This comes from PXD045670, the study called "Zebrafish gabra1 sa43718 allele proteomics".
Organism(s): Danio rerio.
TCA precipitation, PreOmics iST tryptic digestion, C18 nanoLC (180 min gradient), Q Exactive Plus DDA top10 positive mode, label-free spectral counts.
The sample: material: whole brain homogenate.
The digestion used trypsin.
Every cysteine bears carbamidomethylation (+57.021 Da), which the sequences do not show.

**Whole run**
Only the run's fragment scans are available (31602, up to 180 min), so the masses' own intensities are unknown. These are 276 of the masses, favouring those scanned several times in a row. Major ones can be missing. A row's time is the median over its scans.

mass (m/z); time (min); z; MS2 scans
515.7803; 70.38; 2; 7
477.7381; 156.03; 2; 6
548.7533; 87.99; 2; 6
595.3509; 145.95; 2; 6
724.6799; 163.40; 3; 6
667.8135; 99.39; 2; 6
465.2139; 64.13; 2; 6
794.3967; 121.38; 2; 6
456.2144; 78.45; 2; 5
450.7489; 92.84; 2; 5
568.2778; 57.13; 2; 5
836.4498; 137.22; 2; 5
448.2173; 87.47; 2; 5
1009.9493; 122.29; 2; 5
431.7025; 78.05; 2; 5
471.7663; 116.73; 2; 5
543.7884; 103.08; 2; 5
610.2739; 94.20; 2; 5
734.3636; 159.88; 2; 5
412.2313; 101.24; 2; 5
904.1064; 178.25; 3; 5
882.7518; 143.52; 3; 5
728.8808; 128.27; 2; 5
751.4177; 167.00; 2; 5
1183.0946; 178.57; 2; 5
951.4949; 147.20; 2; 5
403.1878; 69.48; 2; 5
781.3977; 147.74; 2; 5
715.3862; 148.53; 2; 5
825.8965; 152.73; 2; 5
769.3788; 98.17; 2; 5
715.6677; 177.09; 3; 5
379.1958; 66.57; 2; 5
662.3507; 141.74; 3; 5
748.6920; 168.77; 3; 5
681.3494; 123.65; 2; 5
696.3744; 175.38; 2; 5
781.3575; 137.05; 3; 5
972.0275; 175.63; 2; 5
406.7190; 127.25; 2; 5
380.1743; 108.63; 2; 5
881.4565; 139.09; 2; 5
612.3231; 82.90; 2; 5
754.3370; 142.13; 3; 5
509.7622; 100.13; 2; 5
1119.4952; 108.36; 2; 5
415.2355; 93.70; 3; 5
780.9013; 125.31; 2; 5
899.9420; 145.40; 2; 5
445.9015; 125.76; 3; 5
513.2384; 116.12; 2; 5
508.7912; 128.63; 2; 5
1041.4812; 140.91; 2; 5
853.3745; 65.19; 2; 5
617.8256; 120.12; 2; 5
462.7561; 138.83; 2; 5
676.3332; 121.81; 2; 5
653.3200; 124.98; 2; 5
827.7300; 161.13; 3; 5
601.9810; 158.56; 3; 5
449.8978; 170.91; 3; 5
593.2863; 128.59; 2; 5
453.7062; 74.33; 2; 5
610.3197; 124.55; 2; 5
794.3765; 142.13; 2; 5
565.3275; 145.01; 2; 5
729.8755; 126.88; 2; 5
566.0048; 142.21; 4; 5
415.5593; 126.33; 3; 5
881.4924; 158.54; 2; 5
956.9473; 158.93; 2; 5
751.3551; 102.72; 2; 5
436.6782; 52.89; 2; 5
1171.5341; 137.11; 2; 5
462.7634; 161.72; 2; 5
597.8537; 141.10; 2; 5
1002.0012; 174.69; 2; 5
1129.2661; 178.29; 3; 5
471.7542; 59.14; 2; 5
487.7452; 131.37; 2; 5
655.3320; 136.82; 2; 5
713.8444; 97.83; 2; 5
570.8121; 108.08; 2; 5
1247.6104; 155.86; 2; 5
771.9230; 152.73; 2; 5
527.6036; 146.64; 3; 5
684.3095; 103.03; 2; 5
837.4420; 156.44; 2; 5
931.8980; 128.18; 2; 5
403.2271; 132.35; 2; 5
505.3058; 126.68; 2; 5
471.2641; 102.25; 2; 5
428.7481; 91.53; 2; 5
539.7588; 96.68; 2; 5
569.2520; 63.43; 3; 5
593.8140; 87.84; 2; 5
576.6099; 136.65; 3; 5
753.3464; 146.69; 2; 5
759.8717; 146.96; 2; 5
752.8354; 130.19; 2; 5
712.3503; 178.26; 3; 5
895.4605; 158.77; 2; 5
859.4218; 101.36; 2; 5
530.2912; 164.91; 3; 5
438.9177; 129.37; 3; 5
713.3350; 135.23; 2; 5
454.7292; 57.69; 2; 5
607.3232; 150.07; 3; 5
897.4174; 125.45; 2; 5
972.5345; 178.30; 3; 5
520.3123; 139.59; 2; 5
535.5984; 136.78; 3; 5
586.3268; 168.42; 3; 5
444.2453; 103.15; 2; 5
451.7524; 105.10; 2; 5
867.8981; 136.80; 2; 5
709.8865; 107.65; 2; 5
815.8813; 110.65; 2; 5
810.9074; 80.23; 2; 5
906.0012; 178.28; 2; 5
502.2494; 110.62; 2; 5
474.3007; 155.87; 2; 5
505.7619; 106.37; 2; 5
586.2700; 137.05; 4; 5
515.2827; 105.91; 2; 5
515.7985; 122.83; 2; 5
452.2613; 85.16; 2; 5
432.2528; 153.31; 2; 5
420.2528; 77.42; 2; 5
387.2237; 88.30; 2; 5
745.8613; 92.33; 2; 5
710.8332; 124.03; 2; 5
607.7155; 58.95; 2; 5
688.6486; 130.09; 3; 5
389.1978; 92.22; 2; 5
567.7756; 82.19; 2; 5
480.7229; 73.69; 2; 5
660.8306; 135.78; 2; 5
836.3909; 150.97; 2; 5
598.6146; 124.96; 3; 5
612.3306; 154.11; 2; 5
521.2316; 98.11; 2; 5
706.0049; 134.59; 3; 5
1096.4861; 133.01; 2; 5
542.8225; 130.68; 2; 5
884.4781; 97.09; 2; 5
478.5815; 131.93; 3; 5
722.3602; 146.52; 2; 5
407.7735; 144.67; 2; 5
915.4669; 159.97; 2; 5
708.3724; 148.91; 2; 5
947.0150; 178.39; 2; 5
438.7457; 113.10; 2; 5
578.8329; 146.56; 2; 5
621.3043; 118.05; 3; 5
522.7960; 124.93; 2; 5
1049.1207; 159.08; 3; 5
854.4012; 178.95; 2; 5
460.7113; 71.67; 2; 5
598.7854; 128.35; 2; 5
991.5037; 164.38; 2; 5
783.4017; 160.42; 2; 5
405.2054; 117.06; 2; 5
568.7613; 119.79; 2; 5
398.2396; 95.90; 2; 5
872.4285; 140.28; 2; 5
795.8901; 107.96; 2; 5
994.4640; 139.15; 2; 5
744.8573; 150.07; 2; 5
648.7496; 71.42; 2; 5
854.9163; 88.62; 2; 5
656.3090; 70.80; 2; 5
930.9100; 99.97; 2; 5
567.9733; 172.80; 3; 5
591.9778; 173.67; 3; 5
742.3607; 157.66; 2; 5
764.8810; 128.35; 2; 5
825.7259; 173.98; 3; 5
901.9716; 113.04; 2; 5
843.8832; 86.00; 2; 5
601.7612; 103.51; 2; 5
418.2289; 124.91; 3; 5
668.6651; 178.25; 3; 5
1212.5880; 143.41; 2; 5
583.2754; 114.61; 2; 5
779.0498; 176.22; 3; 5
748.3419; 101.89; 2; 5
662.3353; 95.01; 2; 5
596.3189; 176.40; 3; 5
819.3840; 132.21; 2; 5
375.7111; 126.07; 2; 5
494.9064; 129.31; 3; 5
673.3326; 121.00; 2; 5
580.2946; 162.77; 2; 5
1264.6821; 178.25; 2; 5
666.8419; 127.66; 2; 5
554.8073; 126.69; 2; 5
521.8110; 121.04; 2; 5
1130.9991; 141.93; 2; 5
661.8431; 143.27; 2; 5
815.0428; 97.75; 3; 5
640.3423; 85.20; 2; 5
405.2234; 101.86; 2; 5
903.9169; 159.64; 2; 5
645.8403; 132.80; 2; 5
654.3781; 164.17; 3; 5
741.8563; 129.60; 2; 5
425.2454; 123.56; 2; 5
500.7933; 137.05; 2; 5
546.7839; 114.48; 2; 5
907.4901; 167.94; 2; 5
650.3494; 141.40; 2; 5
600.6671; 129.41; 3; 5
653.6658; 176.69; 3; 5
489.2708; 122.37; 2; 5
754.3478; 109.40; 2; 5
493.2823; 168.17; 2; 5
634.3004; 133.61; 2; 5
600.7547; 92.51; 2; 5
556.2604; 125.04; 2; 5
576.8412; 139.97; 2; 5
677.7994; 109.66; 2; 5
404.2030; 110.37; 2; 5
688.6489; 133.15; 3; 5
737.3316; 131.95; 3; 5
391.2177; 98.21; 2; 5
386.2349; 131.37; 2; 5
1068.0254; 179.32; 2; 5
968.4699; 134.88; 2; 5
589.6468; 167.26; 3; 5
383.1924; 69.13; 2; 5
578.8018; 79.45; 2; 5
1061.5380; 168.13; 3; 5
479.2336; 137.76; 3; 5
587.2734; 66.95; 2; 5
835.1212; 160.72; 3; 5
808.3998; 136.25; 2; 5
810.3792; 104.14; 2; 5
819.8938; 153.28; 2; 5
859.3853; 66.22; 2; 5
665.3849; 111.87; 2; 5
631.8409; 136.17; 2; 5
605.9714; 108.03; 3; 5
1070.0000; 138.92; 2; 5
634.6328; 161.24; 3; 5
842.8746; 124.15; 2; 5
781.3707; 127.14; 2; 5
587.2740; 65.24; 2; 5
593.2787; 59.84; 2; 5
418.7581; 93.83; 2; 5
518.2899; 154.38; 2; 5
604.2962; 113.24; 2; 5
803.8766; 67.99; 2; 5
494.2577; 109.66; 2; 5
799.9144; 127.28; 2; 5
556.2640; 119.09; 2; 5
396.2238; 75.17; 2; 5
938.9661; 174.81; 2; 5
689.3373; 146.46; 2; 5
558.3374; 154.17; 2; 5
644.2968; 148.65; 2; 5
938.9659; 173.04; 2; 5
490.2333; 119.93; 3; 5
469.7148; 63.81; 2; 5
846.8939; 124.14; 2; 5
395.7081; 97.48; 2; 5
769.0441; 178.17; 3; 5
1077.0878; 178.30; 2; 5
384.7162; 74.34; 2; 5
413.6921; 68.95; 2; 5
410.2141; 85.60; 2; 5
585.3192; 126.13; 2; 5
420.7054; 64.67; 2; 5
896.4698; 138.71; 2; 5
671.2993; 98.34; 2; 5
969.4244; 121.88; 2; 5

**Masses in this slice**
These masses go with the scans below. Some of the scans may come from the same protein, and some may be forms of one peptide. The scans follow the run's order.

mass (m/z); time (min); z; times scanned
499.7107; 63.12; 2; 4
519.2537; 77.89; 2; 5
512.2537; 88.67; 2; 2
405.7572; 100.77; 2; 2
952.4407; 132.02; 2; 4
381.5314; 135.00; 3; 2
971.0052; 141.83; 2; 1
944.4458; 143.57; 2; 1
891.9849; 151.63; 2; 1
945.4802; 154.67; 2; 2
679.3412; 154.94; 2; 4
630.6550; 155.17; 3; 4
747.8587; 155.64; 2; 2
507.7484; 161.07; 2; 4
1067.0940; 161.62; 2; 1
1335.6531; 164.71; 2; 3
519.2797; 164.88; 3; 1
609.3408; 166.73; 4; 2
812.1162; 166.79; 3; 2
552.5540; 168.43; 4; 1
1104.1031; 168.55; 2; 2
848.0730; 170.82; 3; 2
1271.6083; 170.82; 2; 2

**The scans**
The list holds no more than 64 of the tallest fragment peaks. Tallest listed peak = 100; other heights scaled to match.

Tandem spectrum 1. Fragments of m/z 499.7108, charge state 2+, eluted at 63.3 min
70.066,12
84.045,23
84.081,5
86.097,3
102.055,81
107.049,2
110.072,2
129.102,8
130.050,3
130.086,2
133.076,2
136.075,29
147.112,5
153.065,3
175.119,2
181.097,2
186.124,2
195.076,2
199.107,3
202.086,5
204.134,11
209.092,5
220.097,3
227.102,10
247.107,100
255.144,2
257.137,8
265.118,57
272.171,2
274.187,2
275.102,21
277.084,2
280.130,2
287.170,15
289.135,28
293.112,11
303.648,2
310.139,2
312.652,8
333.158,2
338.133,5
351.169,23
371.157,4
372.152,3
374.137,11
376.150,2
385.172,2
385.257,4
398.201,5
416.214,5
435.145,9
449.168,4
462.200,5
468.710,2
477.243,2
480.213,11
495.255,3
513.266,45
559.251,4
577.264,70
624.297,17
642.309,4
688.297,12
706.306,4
Putative peptide: EYEPEM[+15.9949]GK
Probability: 99%
Source protein: Calcium-transporting ATPase (atp2a1, Q642Z0)
Matched peaks: y1 = 147.11, y2 = 204.13, y3 = 351.17, y4 = 480.21, y5 = 577.26, y5^2 = 289.14, y6 = 706.31, b2 = 293.11, y1-H2O = 129.10, y1-NH3 = 130.09, y2-H2O = 186.12, y3-CH4SO = 287.17, y3-H2O = 333.16, y4-CH4SO = 416.21, y4-H2O = 462.20, y5-CH4SO = 513.27, y5-H2O = 559.25, y5-CH4SO^2 = 257.14, y5-H2O^2 = 280.13, y6-CH4SO = 642.31, y6-H2O = 688.30, b2-H2O = 275.10, a1 = 102.06, a2 = 265.12, EP-CO internal = 199.11, EP-H2O internal = 209.09, EP internal = 227.10, EM[+15.9949] internal = 277.08, PEM[+15.9949] internal = 374.14, imm P = 70.07, imm E-H2O = 84.05, imm K-NH3 = 84.08, imm Y = 136.08

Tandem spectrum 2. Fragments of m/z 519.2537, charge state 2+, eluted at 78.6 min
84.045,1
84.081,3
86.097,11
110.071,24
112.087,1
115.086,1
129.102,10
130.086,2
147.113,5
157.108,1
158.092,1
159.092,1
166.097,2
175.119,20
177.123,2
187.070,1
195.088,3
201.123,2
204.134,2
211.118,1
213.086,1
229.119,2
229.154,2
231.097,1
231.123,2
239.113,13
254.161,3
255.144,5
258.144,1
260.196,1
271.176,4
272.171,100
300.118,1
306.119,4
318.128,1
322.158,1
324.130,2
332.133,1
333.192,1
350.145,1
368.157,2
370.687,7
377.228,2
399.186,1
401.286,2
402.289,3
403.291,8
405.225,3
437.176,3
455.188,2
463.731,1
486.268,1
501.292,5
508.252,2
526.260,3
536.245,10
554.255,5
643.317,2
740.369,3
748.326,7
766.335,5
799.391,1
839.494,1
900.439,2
Putative peptide: HTESVPDPR
Probability: 99%
Source protein: Calcium-transporting ATPase (atp2a1, Q642Z0)
Matched peaks: y1 = 175.12, y2 = 272.17, y7 = 799.39, y8 = 900.44, b2 = 239.11, b3 = 368.16, b4 = 455.19, b5 = 554.26, b7 = 766.34, y1-H2O = 157.11, y1-NH3 = 158.09, y2-H2O = 254.16, y2-NH3 = 255.14, b3-H2O = 350.15, b4-H2O = 437.18, b5-H2O = 536.25, b7-H2O = 748.33, a2 = 211.12, a5 = 526.26, PD internal = 213.09, TE internal = 231.10, TES-H2O internal = 300.12, TES internal = 318.13, SVPD internal = 399.19, imm E-H2O = 84.05, imm H = 110.07, imm R-NH3 = 112.09

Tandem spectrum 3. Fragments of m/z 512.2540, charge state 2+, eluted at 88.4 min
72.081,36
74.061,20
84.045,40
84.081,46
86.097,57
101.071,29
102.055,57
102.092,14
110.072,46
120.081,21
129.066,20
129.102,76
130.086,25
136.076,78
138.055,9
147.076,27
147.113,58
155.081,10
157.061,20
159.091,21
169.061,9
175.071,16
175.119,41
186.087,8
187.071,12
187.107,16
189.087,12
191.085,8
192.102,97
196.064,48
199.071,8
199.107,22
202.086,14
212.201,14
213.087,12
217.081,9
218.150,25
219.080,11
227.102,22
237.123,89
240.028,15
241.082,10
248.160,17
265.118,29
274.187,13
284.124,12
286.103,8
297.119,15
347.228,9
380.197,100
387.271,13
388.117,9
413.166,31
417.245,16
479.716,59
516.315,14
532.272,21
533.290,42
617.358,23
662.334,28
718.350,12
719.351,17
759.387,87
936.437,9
Putative peptide: YTPEGEVTK
Probability: 99%
Source protein: Calcium-transporting ATPase (atp2a1, Q642Z0)
Matched peaks: y1 = 147.11, y2 = 248.16, y3 = 347.23, y5 = 533.29, y6 = 662.33, y7 = 759.39, y7^2 = 380.20, b2 = 265.12, y1-H2O = 129.10, y1-NH3 = 130.09, a2 = 237.12, PEG internal = 284.12, PEGE internal = 413.17, imm V = 72.08, imm T = 74.06, imm E-H2O = 84.05, imm K-NH3 = 84.08, imm E = 102.06, imm Y = 136.08

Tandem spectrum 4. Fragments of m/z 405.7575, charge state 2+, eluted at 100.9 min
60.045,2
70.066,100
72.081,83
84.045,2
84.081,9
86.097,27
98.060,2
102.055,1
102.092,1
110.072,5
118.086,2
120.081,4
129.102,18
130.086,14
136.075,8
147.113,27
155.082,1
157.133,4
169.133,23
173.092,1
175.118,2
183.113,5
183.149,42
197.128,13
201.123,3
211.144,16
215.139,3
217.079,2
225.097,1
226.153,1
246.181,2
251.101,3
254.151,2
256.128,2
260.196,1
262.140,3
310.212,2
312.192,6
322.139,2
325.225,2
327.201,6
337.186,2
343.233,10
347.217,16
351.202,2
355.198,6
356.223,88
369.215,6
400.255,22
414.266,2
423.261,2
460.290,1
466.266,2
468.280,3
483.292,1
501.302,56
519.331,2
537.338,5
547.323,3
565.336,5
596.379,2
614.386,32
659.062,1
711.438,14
Putative peptide: VPLTGPVK
Probability: 99%
Source protein: Calcium-transporting ATPase (atp2a1, Q642Z0)
Matched peaks: y1 = 147.11, y2 = 246.18, y3 = 343.23, y4 = 400.26, y5 = 501.30, y6 = 614.39, y7 = 711.44, y7^2 = 356.22, b2 = 197.13, b3 = 310.21, b5 = 468.28, b6 = 565.34, y1-H2O = 129.10, y1-NH3 = 130.09, y3-H2O = 325.23, y5-H2O = 483.29, y6-H2O = 596.38, y7-H2O^2 = 347.22, b6-H2O = 547.32, a2 = 169.13, a6 = 537.34, GP internal = 155.08, PL-CO internal = 183.15, PL internal = 211.14, LT internal = 215.14, GPV internal = 254.15, TGP internal = 256.13, PLT internal = 312.19, TGPV internal = 355.20, PLTG internal = 369.22, PLTGP internal = 466.27, imm P = 70.07, imm V = 72.08, imm K-NH3 = 84.08, imm L/I = 86.10

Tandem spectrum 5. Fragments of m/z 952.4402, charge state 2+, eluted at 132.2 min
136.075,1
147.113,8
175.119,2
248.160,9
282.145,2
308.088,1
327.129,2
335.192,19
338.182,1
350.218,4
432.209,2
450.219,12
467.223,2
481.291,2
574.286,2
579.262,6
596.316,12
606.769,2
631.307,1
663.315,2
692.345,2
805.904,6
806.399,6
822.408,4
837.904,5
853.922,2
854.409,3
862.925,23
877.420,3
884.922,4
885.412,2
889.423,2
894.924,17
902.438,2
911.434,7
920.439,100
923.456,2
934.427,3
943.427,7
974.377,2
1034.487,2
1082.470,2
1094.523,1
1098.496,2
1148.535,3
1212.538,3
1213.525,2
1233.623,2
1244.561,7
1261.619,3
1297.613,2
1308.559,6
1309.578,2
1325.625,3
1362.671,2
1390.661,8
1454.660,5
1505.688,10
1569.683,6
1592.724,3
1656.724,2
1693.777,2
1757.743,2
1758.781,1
Putative peptide: DNPLRPEEM[+15.9949]NLEDSTK
Probability: 99%
Source protein: Calcium-transporting ATPase (atp2a1, Q642Z0)
Matched peaks: y1 = 147.11, y2 = 248.16, y3 = 335.19, y4 = 450.22, y5 = 579.26, y6 = 692.35, y7 = 806.40, y9 = 1082.47, y11 = 1308.56, y14^2 = 837.90, y15^2 = 894.92, b3 = 327.13, b5 = 596.32, b7 = 822.41, b9 = 1098.50, b10 = 1212.54, b10^2 = 606.77, b11 = 1325.63, b11^2 = 663.32, b12 = 1454.66, b13 = 1569.68, b14 = 1656.72, b15 = 1757.74, y4-H2O = 432.21, y8-CH4SO = 889.42, y11-CH4SO = 1244.56, y14-CH4SO^2 = 805.90, y15-CH4SO^2 = 862.93, b8-NH3 = 934.43, b8-H2O^2 = 467.22, b9-CH4SO = 1034.49, b10-CH4SO = 1148.54, b11-CH4SO = 1261.62, b12-CH4SO = 1390.66, b13-CH4SO = 1505.69, b14-CH4SO = 1592.72, b15-CH4SO = 1693.78, a11 = 1297.61, precursor-CH4SO^2 = 920.44, precursor-H2O^2 = 943.43, NPLR internal = 481.29

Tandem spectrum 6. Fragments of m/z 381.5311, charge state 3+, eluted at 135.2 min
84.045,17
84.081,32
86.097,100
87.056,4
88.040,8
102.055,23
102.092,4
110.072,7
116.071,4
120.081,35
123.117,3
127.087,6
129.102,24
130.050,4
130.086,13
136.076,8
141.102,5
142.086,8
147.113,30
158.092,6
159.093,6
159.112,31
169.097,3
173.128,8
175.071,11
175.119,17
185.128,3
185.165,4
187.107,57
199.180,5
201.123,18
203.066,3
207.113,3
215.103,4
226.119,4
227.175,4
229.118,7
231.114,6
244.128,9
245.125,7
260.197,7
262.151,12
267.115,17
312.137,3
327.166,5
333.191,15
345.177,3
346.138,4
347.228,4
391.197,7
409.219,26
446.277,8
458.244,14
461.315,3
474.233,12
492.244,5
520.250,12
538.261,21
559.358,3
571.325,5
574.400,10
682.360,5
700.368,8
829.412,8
Putative peptide: KDFTLEFSR
Probability: 90%
Source protein: Calcium-transporting ATPase (atp2a1, Q642Z0)
Matched peaks: y1 = 175.12, y2 = 262.15, y3 = 409.22, y4 = 538.26, b2 = 244.13, b3 = 391.20, b4 = 492.24, y1-NH3 = 158.09, y2-NH3 = 245.13, y4-H2O = 520.25, b2-H2O = 226.12, b4-H2O = 474.23, imm E-H2O = 84.05, imm K-NH3 = 84.08, imm L/I = 86.10, imm D = 88.04, imm E = 102.06, imm F = 120.08

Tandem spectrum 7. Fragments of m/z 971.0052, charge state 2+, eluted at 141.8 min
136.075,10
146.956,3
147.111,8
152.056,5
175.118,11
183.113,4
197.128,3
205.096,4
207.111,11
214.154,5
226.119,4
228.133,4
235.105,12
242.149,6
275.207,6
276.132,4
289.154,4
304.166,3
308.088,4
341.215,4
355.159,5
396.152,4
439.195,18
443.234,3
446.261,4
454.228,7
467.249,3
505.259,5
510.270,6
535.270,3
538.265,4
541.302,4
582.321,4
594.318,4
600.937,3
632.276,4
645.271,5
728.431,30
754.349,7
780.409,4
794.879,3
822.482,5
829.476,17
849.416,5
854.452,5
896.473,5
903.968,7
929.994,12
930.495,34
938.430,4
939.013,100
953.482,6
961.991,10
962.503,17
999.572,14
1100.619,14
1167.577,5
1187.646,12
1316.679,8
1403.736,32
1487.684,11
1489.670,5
Putative peptide: AYFGVSESTGLTPEQVKK
Probability: 99%
Source protein: Calcium-transporting ATPase (atp2a1, Q642Z0)
Matched peaks: y1 = 147.11, y2 = 275.21, y6 = 728.43, y7 = 829.48, y9 = 999.57, y10 = 1100.62, y11 = 1187.65, y12 = 1316.68, y13 = 1403.74, y15^2 = 780.41, b2 = 235.11, b4 = 439.20, b5 = 538.27, b7 = 754.35, a2 = 207.11, a5 = 510.27, precursor-H2O^2 = 961.99, precursor-NH3^2 = 962.50, FG internal = 205.10, QV internal = 228.13, PEQ internal = 355.16, PEQV internal = 454.23, PEQVK internal = 582.32, imm Y = 136.08

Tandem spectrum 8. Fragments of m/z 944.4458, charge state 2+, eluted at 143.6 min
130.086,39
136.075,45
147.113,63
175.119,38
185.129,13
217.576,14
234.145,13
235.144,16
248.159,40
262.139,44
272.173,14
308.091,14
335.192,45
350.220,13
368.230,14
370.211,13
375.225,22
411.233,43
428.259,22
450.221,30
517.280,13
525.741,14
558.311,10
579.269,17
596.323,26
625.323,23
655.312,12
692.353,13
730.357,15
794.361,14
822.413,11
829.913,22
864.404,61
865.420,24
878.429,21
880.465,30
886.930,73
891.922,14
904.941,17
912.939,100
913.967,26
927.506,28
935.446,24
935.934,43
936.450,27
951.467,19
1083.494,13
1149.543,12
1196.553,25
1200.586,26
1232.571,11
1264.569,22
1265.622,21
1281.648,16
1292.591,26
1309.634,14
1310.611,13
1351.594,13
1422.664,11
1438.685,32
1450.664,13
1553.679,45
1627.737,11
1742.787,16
Compared with scan 5, this peptide measures about 15.99 Da lighter. The peaks in common include scan 5's b5, b7, y1, y2, y3, y4, y5 and y6. Moved by the same mass, divided by the ion's charge: scan 5's b10 to 1196.55, b11 to 1309.63, b11^2 to 655.31, b12 to 1438.69, b13 to 1553.68.
Putative peptide: DNPLRPEEMNLEDSTK
Probability: 99%
Source protein: Calcium-transporting ATPase (atp2a1, Q642Z0)
Matched peaks: y1 = 147.11, y2 = 248.16, y3 = 335.19, y4 = 450.22, y5 = 579.27, y6 = 692.35, y11 = 1292.59, y14^2 = 829.91, y15^2 = 886.93, b5 = 596.32, b7 = 822.41, b8 = 951.47, b10 = 1196.55, b11 = 1309.63, b11^2 = 655.31, b12 = 1438.69, b13 = 1553.68, y1-NH3 = 130.09, y15-NH3^2 = 878.43, precursor-H2O^2 = 935.45, precursor-NH3^2 = 935.93

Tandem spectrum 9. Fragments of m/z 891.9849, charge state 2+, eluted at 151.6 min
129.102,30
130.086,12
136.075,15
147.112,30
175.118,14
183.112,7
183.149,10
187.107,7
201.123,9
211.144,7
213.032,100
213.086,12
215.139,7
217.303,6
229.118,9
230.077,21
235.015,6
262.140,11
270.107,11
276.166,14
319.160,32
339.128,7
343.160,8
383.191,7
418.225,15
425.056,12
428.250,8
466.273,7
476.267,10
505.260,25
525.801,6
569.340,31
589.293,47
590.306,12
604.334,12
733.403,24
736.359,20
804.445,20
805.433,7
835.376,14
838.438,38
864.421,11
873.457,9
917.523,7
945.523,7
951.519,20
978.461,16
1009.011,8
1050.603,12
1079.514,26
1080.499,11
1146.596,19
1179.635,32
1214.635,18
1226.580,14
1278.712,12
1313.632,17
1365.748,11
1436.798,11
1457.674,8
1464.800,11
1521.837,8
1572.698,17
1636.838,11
Putative peptide: AREIVPGDIVEVSVGDK
Probability: 99%
Source protein: Calcium-transporting ATPase (atp2a1, Q642Z0)
Matched peaks: y1 = 147.11, y2 = 262.14, y3 = 319.16, y4 = 418.23, y5 = 505.26, y6 = 604.33, y9 = 945.52, y12 = 1214.64, b5 = 569.34, b8 = 838.44, b9 = 951.52, b9^2 = 476.27, b10 = 1050.60, b10^2 = 525.80, b11 = 1179.64, b12 = 1278.71, b13 = 1365.75, b14 = 1464.80, b15 = 1521.84, b16 = 1636.84, y1-H2O = 129.10, y1-NH3 = 130.09, PGD internal = 270.11, PGDI internal = 383.19

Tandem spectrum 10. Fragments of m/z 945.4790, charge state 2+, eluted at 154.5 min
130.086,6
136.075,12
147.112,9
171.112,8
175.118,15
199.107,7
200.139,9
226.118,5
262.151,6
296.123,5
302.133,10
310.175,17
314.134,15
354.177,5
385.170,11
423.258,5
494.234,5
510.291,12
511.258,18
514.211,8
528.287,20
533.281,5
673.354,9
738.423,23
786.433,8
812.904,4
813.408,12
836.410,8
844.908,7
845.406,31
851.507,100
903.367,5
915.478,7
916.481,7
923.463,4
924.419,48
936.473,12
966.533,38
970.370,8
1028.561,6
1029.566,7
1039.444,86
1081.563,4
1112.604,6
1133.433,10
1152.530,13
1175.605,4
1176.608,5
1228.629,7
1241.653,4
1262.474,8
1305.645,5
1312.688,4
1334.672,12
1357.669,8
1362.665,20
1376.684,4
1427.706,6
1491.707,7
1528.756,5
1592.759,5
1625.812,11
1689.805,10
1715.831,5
Putative peptide: AFTGREFDDLPLPQQR
Probability: 99%
Source protein: Calcium-transporting ATPase (atp2a1, Q642Z0)
Matched peaks: y1 = 175.12, y4 = 528.29, y6 = 738.42, y7 = 851.51, y8 = 966.53, y9 = 1081.56, y10 = 1228.63, y11 = 1357.67, b5 = 533.28, b8 = 924.42, b9 = 1039.44, b10 = 1152.53, b12 = 1362.67, b15 = 1715.83, y4-NH3 = 511.26, a12 = 1334.67, precursor-H2O^2 = 936.47, PQ internal = 226.12, PQQ internal = 354.18
Looks chimeric with: AKPTDAEM[+15.9949]LEIYSLYK/2 at m/z 944.48, with y1 = 147.11, b2 = 200.14, y2 = 310.18, y3 = 423.26, y4 = 510.29, y5 = 673.35, y6 = 786.43, y7 = 915.48, y8 = 1028.56, y9 = 1175.61

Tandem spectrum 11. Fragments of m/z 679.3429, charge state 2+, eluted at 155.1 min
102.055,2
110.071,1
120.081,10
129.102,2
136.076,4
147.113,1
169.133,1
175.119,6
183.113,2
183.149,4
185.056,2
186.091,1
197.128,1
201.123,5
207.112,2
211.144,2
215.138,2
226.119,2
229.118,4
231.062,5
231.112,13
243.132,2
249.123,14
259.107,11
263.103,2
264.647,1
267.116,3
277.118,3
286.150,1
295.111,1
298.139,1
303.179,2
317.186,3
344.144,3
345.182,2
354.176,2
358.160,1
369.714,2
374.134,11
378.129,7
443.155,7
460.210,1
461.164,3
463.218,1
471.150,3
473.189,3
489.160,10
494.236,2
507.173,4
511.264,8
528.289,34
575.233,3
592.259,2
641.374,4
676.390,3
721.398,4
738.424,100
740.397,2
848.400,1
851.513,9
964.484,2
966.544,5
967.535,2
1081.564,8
Compared with scan 10, this peptide measures about 532.27 Da lighter. Recurring here: that scan's y1, y4, y6, y7, y8 and y9. Moved by the same mass: scan 10's b9 to 507.17 (b4 here).
Putative peptide: EFDDLPLPQQR
Probability: 99%
Source protein: Calcium-transporting ATPase (atp2a1, Q642Z0)
Matched peaks: y1 = 175.12, y2 = 303.18, y4 = 528.29, y5 = 641.37, y6 = 738.42, y6^2 = 369.71, y7 = 851.51, y8 = 966.54, y9 = 1081.56, b2 = 277.12, b4 = 507.17, y2-NH3 = 286.15, y4-NH3 = 511.26, y6-NH3 = 721.40, b2-H2O = 259.11, b3-H2O = 374.13, b4-H2O = 489.16, a1 = 102.06, a2 = 249.12, LP-CO internal = 183.15, DL-CO internal = 201.12, LP internal = 211.14, PQ internal = 226.12, DL internal = 229.12, DD internal = 231.06, FD internal = 263.10, DDL internal = 344.14, PQQ internal = 354.18, FDD internal = 378.13, imm F = 120.08

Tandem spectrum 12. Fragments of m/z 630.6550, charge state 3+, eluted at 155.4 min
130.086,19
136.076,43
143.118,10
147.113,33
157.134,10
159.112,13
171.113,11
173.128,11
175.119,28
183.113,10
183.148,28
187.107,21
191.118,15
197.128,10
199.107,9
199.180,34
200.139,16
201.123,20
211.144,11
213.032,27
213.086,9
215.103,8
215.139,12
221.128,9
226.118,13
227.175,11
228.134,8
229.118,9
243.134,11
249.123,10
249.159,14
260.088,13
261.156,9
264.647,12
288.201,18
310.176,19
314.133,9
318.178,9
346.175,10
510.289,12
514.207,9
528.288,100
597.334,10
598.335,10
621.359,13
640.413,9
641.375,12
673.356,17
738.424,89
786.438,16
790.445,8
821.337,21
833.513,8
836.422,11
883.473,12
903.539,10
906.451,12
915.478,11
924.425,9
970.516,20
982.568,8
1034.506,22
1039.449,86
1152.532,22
Same neutral mass as scan 10, in a different charge state. The peaks in common include that scan's b8, b9, b10, y1, y4 and y6.
Putative peptide: AFTGREFDDLPLPQQR
Probability: 90%
Source protein: Calcium-transporting ATPase (atp2a1, Q642Z0)
Matched peaks: y1 = 175.12, y4 = 528.29, y4^2 = 264.65, y5 = 641.38, y6 = 738.42, y14^2 = 836.42, b8 = 924.43, b9 = 1039.45, b10 = 1152.53, a2 = 191.12

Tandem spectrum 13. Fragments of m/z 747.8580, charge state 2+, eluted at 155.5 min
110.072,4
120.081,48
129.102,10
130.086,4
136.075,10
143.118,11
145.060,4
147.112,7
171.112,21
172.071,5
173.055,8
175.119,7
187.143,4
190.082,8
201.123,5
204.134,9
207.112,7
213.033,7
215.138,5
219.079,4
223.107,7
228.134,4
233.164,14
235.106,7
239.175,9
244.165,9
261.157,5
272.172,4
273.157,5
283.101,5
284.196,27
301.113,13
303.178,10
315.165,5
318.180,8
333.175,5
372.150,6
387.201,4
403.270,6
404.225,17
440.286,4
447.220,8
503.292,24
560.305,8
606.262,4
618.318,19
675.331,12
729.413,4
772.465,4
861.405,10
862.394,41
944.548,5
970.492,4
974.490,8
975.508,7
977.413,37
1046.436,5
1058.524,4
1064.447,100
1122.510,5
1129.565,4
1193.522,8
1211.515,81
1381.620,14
Putative peptide: IGIFSDDEDVTGRA
Probability: 99%
Source protein: Calcium-transporting ATPase (atp2a1, Q642Z0)
Matched peaks: y3 = 303.18, y4 = 404.23, y5 = 503.29, y6 = 618.32, y8 = 862.39, y9 = 977.41, y10 = 1064.45, y11 = 1211.52, y11^2 = 606.26, y13 = 1381.62, b2 = 171.11, b3 = 284.20, y4-NH3 = 387.20, y10-H2O = 1046.44, a2 = 143.12, VT internal = 201.12, FS-CO internal = 207.11, IF-CO internal = 233.16, FS internal = 235.11, IF internal = 261.16, GIF internal = 318.18, imm F = 120.08

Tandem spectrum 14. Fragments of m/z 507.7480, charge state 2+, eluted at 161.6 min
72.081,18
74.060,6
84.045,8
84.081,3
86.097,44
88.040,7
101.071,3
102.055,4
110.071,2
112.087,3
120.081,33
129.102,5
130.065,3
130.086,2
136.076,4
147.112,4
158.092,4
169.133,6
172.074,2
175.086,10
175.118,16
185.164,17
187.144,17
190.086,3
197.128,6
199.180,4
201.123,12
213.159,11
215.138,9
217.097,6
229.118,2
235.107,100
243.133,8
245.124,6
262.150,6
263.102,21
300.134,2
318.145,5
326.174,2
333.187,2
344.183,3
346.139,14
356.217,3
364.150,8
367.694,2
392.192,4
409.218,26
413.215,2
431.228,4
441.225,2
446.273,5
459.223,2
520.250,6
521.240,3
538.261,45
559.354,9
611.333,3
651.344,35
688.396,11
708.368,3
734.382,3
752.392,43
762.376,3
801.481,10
Against scan 6, this peptide measures about 128.09 Da lighter. Recurring here: that scan's y1, y2, y3 and y4. Shifted by that mass: that scan's b3 to 263.10 (b2 here), b4 to 364.15 (b3 here).
Putative peptide: DFTLEFSR
Probability: 99%
Source protein: Calcium-transporting ATPase (atp2a1, Q642Z0)
Matched peaks: y1 = 175.12, y2 = 262.15, y3 = 409.22, y4 = 538.26, y5 = 651.34, y5^2 = 326.17, y6 = 752.39, b2 = 263.10, b3 = 364.15, y1-NH3 = 158.09, y2-NH3 = 245.12, y3-NH3 = 392.19, y4-H2O = 520.25, y6-H2O = 734.38, y6-H2O^2 = 367.69, y7-H2O^2 = 441.23, b3-H2O = 346.14, b4-H2O = 459.22, a1 = 88.04, a2 = 235.11, TL-CO internal = 187.14, TL-H2O internal = 197.13, TL internal = 215.14, LE internal = 243.13, TLE internal = 344.18, imm T = 74.06, imm E-H2O = 84.05, imm L/I = 86.10, imm E = 102.06, imm R-NH3 = 112.09, imm F = 120.08

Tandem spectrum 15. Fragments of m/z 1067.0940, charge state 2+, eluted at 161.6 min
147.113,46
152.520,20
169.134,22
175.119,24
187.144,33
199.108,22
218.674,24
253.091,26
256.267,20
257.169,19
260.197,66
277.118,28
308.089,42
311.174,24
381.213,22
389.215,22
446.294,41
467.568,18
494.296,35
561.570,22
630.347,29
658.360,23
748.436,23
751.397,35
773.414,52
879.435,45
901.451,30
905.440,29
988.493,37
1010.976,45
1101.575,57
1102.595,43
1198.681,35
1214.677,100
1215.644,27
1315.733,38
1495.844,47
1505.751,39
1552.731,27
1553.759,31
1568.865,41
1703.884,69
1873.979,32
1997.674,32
Putative peptide: STTLRVDQSILTGESVSVIK
Probability: 55%
Not ruled out: STTLRVDQSILTGESVSVLK, 35%
I/L variants: identical fragment masses.
Source protein: Calcium-transporting ATPase (atp2a1, Q642Z0)
Matched peaks, taking the likeliest candidate: y1 = 147.11, y2 = 260.20, y4 = 446.29, b7 = 773.41, b9 = 988.49, b10 = 1101.58, b11 = 1214.68, b12 = 1315.73, b12^2 = 658.36, b14^2 = 751.40, b18 = 1873.98, b17-NH3^2 = 879.44

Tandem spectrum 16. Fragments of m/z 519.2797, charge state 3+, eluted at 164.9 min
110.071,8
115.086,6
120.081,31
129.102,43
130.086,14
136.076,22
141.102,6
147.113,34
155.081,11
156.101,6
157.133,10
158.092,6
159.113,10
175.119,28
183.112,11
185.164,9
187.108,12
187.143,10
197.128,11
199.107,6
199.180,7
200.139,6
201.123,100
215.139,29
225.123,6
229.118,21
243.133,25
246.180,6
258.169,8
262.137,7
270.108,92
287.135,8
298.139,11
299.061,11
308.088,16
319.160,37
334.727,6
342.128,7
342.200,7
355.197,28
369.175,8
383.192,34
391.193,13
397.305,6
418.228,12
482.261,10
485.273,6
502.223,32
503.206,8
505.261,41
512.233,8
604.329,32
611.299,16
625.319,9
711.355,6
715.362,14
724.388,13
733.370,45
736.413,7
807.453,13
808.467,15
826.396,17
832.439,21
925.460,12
Compared with scan 9, this peptide measures about 227.14 Da lighter. The peaks in common include scan 9's y1, y2, y3, y4, y5 and y6. Moved by the same mass: that scan's b5 to 342.20 (b3 here), b8 to 611.30 (b6 here), b9 to 724.39 (b7 here).
Putative peptide: EIVPGDIVEVSVGDK
Probability: 99%
Source protein: Calcium-transporting ATPase (atp2a1, Q642Z0)
Matched peaks: y1 = 147.11, y2 = 262.14, y3 = 319.16, y4 = 418.23, y5 = 505.26, y6 = 604.33, y7 = 733.37, y8 = 832.44, b2 = 243.13, b3 = 342.20, b6 = 611.30, b7 = 724.39, y1-H2O = 129.10, y1-NH3 = 130.09, y7-H2O = 715.36, b2-H2O = 225.12, a2 = 215.14, PGD internal = 270.11, VPGD internal = 369.18, PGDI internal = 383.19, PGDIV internal = 482.26

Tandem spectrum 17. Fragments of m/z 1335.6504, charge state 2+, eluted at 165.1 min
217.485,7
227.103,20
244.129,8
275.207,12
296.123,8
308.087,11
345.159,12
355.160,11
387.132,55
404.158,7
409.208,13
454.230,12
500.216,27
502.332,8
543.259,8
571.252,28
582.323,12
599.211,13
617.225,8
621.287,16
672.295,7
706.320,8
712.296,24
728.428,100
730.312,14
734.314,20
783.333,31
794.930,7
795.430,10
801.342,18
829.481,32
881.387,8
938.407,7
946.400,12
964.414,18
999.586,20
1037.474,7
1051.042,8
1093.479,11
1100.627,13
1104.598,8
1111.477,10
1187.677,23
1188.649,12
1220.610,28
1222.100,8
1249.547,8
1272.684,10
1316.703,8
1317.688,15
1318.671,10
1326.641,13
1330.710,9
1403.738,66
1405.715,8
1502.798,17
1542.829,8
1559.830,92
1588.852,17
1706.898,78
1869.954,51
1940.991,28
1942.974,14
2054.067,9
Relative to scan 7, this peptide measures about 729.29 Da heavier. Recurring here: that scan's y2, y6, y7, y9, y10, y12 and y13. Moved by the same mass: scan 7's b2 to 964.41 (b8 here).
Putative peptide: ETPECLAYFGVSESTGLTPEQVKK
Probability: 99%
Source protein: Calcium-transporting ATPase (atp2a1, Q642Z0)
Matched peaks: y2 = 275.21, y4 = 502.33, y6 = 728.43, y7 = 829.48, y9 = 999.59, y10 = 1100.63, y11 = 1187.68, y12 = 1316.70, y13 = 1403.74, y14 = 1502.80, y15 = 1559.83, y16 = 1706.90, y17 = 1869.95, y18 = 1940.99, y19 = 2054.07, y22^2 = 1220.61, b5 = 617.23, b6 = 730.31, b7 = 801.34, b8 = 964.41, b9 = 1111.48, y15-NH3 = 1542.83, b5-H2O = 599.21, b6-H2O = 712.30, b7-H2O = 783.33, b8-H2O = 946.40, b9-H2O = 1093.48, b11-H2O = 1249.55, precursor-H2O^2 = 1326.64, PE internal = 227.10, GVS internal = 244.13, CLA internal = 345.16, PEQ internal = 355.16, PEC internal = 387.13, PEQV internal = 454.23, PECL internal = 500.22, PECLA internal = 571.25, PEQVK internal = 582.32, PECLAY internal = 734.31

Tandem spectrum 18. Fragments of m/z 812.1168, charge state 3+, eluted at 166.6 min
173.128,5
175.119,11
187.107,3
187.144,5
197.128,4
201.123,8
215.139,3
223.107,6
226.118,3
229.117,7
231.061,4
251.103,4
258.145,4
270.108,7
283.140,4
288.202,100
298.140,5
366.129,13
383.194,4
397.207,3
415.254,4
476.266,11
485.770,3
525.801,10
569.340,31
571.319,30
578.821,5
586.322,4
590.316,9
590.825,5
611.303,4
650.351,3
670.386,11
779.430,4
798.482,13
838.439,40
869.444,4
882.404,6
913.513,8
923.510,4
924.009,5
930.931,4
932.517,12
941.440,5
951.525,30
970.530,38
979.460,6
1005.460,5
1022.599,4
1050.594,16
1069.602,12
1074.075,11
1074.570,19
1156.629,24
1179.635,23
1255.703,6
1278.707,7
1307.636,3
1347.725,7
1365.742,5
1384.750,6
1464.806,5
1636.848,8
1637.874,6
Compared with scan 9, the neutral mass is about 651.37 Da heavier. The peaks in common include scan 9's b9^2, b10, b10^2, b11, b12, b13, b14 and b16. Moved by the same mass: scan 9's y1 to 798.48 (y7 here), y2 to 913.51 (y8 here), y3 to 970.53 (y9 here), y4 to 1069.60 (y10 here), y5 to 1156.63 (y11 here).
Putative peptide: AREIVPGDIVEVSVGDKVPADIR
Probability: 99%
Source protein: Calcium-transporting ATPase (atp2a1, Q642Z0)
Matched peaks: y1 = 175.12, y2 = 288.20, y5 = 571.32, y6 = 670.39, y7 = 798.48, y8 = 913.51, y9 = 970.53, y9^2 = 485.77, y10 = 1069.60, y11 = 1156.63, y11^2 = 578.82, y12 = 1255.70, y13 = 1384.75, b5 = 569.34, b8 = 838.44, b9 = 951.53, b9^2 = 476.27, b10 = 1050.59, b10^2 = 525.80, b11 = 1179.64, b11^2 = 590.32, b12 = 1278.71, b13 = 1365.74, b14 = 1464.81, b16 = 1636.85, b18^2 = 932.52, b21^2 = 1074.08, b13-H2O = 1347.73, b18-H2O^2 = 923.51, b18-NH3^2 = 924.01, a10 = 1022.60, VS internal = 187.11, VP internal = 197.13, DI-CO internal = 201.12, DI internal = 229.12, PGD internal = 270.11, PGDI internal = 383.19, PADI internal = 397.21, PGDIVE internal = 611.30, b21^2 iso1 = 1074.57

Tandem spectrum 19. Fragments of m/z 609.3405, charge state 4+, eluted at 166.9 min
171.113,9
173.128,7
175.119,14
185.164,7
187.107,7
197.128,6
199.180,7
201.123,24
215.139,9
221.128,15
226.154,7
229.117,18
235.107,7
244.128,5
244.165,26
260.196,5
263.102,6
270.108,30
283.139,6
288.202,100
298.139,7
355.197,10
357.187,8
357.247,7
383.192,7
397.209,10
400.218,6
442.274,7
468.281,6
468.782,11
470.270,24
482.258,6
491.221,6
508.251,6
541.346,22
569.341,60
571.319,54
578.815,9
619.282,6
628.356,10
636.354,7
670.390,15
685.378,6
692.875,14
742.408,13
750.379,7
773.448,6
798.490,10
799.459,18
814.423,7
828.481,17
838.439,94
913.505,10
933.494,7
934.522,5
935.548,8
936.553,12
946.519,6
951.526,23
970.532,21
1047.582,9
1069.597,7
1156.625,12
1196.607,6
Same neutral mass as scan 18, at another charge and at about the same time. Shared peaks include scan 18's y5, y6, y7, y8, y9, y10, y11 and y11^2.
Putative peptide: AREIVPGDIVEVSVGDKVPADIR
Probability: 99%
Source protein: Calcium-transporting ATPase (atp2a1, Q642Z0)
Matched peaks: y1 = 175.12, y2 = 288.20, y5 = 571.32, y6 = 670.39, y7 = 798.49, y8 = 913.51, y9 = 970.53, y10 = 1069.60, y11 = 1156.63, y11^2 = 578.82, y12^2 = 628.36, y13^2 = 692.88, y14^2 = 742.41, y18^2 = 933.49, b3 = 357.19, b4 = 470.27, b5 = 569.34, b8 = 838.44, b9 = 951.53, a4 = 442.27, a5 = 541.35, VS internal = 187.11, VP internal = 197.13, DI-CO internal = 201.12, DI internal = 229.12, DK internal = 244.13, PGD internal = 270.11, PGDI internal = 383.19, PADI internal = 397.21, VGDK internal = 400.22, PGDIV internal = 482.26

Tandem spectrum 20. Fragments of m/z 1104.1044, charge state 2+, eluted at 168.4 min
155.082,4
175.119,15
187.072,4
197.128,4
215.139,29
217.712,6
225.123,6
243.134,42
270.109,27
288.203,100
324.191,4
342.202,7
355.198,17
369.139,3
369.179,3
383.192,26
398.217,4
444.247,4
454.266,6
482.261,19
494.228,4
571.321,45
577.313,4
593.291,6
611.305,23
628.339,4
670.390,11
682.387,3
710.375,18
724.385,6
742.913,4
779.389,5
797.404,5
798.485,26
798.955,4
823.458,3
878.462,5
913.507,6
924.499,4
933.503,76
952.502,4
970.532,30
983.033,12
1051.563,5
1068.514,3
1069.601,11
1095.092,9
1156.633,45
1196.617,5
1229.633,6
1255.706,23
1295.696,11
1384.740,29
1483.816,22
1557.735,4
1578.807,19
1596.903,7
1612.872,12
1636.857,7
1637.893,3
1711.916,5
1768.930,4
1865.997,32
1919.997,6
Compared with scan 18, the neutral mass is about 227.13 Da lighter. Shared peaks include scan 18's y6, y7, y8, y9, y10, y11, y12 and y13. Shifted by that mass: scan 18's b5 to 342.20 (b3 here), b8 to 611.31 (b6 here), b9 to 724.39 (b7 here), b10 to 823.46 (b8 here), b11 to 952.50 (b9 here).
Putative peptide: EIVPGDIVEVSVGDKVPADIR
Probability: 99%
Source protein: Calcium-transporting ATPase (atp2a1, Q642Z0)
Matched peaks: y1 = 175.12, y2 = 288.20, y5 = 571.32, y6 = 670.39, y7 = 798.49, y8 = 913.51, y9 = 970.53, y10 = 1069.60, y11 = 1156.63, y12 = 1255.71, y13 = 1384.74, y14 = 1483.82, y15 = 1596.90, y15^2 = 798.96, y16 = 1711.92, y17 = 1768.93, y18 = 1866.00, y18^2 = 933.50, y19^2 = 983.03, b2 = 243.13, b3 = 342.20, b6 = 611.31, b7 = 724.39, b8 = 823.46, b9 = 952.50, b10 = 1051.56, b19 = 1920.00, y18-H2O^2 = 924.50, b2-H2O = 225.12, b3-H2O = 324.19, b6-H2O = 593.29, a2 = 215.14, precursor-H2O^2 = 1095.09, PG internal = 155.08, AD internal = 187.07, VP internal = 197.13, PGD internal = 270.11, VPGD internal = 369.18, PGDI internal = 383.19, PGDIV internal = 482.26

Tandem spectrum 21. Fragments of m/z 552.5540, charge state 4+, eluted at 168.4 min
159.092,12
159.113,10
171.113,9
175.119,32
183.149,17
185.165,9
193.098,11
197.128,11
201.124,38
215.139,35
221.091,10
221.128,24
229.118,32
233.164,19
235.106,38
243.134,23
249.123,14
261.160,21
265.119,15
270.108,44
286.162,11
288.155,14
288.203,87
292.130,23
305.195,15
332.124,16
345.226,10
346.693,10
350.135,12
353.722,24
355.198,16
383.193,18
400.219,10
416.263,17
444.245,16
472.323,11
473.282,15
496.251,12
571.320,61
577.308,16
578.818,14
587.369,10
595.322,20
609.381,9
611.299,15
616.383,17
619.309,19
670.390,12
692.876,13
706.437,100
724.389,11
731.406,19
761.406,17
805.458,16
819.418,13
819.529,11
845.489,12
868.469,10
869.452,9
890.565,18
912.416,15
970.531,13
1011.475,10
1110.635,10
The same neutral mass as scan 20, at another charge and at about the same time. The peaks in common include that scan's b2, b6, b7, y1, y2, y5, y6 and y9.
Putative peptide: EIVPGDIVEVSVGDKVPADIR
Probability: 99%
Source protein: Calcium-transporting ATPase (atp2a1, Q642Z0)
Matched peaks: y1 = 175.12, y2 = 288.20, y5 = 571.32, y5^2 = 286.16, y6 = 670.39, y9 = 970.53, y11^2 = 578.82, y13^2 = 692.88, b2 = 243.13, b6 = 611.30, b7 = 724.39, a2 = 215.14, PGD internal = 270.11, PGDI internal = 383.19, VGDK internal = 400.22

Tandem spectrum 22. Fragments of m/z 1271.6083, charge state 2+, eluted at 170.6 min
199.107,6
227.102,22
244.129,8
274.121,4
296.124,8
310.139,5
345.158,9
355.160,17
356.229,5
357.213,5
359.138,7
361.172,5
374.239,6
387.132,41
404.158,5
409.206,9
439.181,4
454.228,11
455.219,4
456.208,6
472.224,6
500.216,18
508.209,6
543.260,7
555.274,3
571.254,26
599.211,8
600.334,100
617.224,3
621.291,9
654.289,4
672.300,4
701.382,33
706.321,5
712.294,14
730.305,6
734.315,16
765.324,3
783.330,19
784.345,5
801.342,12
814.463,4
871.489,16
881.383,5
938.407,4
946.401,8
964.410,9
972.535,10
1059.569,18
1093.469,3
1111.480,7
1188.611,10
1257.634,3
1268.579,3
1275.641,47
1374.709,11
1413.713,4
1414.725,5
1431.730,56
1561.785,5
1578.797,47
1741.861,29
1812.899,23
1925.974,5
Compared with scan 17, this peptide measures about 128.08 Da lighter. Shared peaks include that scan's b5, b6, b7, b8 and b9. Shifted by that mass: scan 17's y4 to 374.24 (y3 here), y6 to 600.33 (y5 here), y7 to 701.38 (y6 here), y9 to 871.49 (y8 here), y10 to 972.54 (y9 here).
Putative peptide: ETPECLAYFGVSESTGLTPEQVK
Probability: 99%
Source protein: Calcium-transporting ATPase (atp2a1, Q642Z0)
Matched peaks: y3 = 374.24, y5 = 600.33, y6 = 701.38, y7 = 814.46, y8 = 871.49, y9 = 972.54, y10 = 1059.57, y11 = 1188.61, y12 = 1275.64, y13 = 1374.71, y14 = 1431.73, y15 = 1578.80, y16 = 1741.86, y17 = 1812.90, y18 = 1925.97, b5 = 617.22, b6 = 730.31, b7 = 801.34, b8 = 964.41, b9 = 1111.48, y3-H2O = 356.23, y3-NH3 = 357.21, y12-H2O = 1257.63, y14-H2O = 1413.71, y15-NH3 = 1561.79, b3-H2O = 310.14, b4-H2O = 439.18, b5-H2O = 599.21, b6-H2O = 712.29, b7-H2O = 783.33, b8-H2O = 946.40, b9-H2O = 1093.47, TP internal = 199.11, PE internal = 227.10, GVS internal = 244.13, CL internal = 274.12, CLA internal = 345.16, PEQ internal = 355.16, PEC internal = 387.13, PEQV internal = 454.23, TPEQ internal = 456.21, PECL internal = 500.22, PECLA internal = 571.25, PECLAY internal = 734.32, y14-H2O iso1 = 1414.73

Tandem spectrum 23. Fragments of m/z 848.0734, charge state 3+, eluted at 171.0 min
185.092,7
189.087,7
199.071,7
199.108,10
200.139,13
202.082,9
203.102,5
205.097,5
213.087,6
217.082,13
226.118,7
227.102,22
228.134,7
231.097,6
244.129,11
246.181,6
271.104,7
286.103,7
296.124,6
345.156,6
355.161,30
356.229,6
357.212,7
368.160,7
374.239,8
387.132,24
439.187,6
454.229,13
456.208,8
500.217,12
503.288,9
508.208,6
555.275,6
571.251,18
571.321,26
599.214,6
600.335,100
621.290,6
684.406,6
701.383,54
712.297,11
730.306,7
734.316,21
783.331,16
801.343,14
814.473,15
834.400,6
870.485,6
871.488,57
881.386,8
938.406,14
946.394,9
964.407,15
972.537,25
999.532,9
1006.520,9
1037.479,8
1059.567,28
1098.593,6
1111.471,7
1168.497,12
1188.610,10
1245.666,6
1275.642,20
The same neutral mass as scan 22, in a different charge state and at about the same time. The peaks in common include scan 22's y5, y6, y7, y8, y9, y10, y11 and y12.
Putative peptide: ETPECLAYFGVSESTGLTPEQVK
Probability: 99%
Source protein: Calcium-transporting ATPase (atp2a1, Q642Z0)
Matched peaks: y2 = 246.18, y3 = 374.24, y5 = 600.34, y6 = 701.38, y7 = 814.47, y8 = 871.49, y9 = 972.54, y10 = 1059.57, y11 = 1188.61, y12 = 1275.64, b2 = 231.10, b6 = 730.31, b7 = 801.34, b8 = 964.41, b9 = 1111.47, b10 = 1168.50, y3-H2O = 356.23, y3-NH3 = 357.21, b2-H2O = 213.09, b5-H2O = 599.21, b6-H2O = 712.30, b7-H2O = 783.33, b8-H2O = 946.39, a2 = 203.10, ST internal = 189.09, SE-H2O internal = 199.07, TP internal = 199.11, QV-CO internal = 200.14, FG internal = 205.10, SE internal = 217.08, GVS-H2O internal = 226.12, PE internal = 227.10, QV internal = 228.13, GVS internal = 244.13, CLA internal = 345.16, PEQ internal = 355.16, YFG internal = 368.16, PEC internal = 387.13, PEQV internal = 454.23, TPEQ internal = 456.21, PECL internal = 500.22, PECLA internal = 571.25, PECLAY internal = 734.32
Looks chimeric with: NSSYFVEWIPNNVK/2 at m/z 848.92, with b2 = 202.08, y5 = 571.32, y6 = 684.41, y7 = 870.49, y8 = 999.53, y9 = 1098.59, y10 = 1245.67

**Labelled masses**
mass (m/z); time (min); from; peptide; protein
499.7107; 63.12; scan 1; EYEPEM[+15.9949]GK; atp2a1
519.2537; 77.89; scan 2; HTESVPDPR; atp2a1
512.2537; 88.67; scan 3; YTPEGEVTK; atp2a1
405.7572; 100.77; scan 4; VPLTGPVK; atp2a1
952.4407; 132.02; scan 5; DNPLRPEEM[+15.9949]NLEDSTK; atp2a1
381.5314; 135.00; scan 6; KDFTLEFSR; atp2a1
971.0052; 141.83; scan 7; AYFGVSESTGLTPEQVKK; atp2a1
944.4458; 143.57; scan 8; DNPLRPEEMNLEDSTK; atp2a1
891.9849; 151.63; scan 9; AREIVPGDIVEVSVGDK; atp2a1
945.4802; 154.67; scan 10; AFTGREFDDLPLPQQR; atp2a1
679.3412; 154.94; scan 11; EFDDLPLPQQR; atp2a1
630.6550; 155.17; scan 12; AFTGREFDDLPLPQQR; atp2a1
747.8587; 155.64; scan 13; IGIFSDDEDVTGRA; atp2a1
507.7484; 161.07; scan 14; DFTLEFSR; atp2a1
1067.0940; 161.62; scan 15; STTLRVDQSILTGESVSVIK (I or L uncertain); atp2a1
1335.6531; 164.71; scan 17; ETPECLAYFGVSESTGLTPEQVKK; atp2a1
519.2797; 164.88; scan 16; EIVPGDIVEVSVGDK; atp2a1
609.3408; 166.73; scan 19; AREIVPGDIVEVSVGDKVPADIR; atp2a1
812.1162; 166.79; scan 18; AREIVPGDIVEVSVGDKVPADIR; atp2a1
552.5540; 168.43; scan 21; EIVPGDIVEVSVGDKVPADIR; atp2a1
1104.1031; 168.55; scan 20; EIVPGDIVEVSVGDKVPADIR; atp2a1
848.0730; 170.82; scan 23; ETPECLAYFGVSESTGLTPEQVK; atp2a1
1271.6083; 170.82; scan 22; ETPECLAYFGVSESTGLTPEQVK; atp2a1

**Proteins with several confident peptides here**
- Scans 1, 2, 3, 4, 5, 6, 7, 8, 9, 10, 11, 12, 13, 14, 15, 16, 17, 18, 19, 20, 21, 22 and 23: 18 peptides of Calcium-transporting ATPase (atp2a1, Q642Z0). These scans cover residues 8-31, 121-128, 142-164, 170-198, 389-397, 481-489, 535-542, 568-583 and 639-667 of its 994 residues.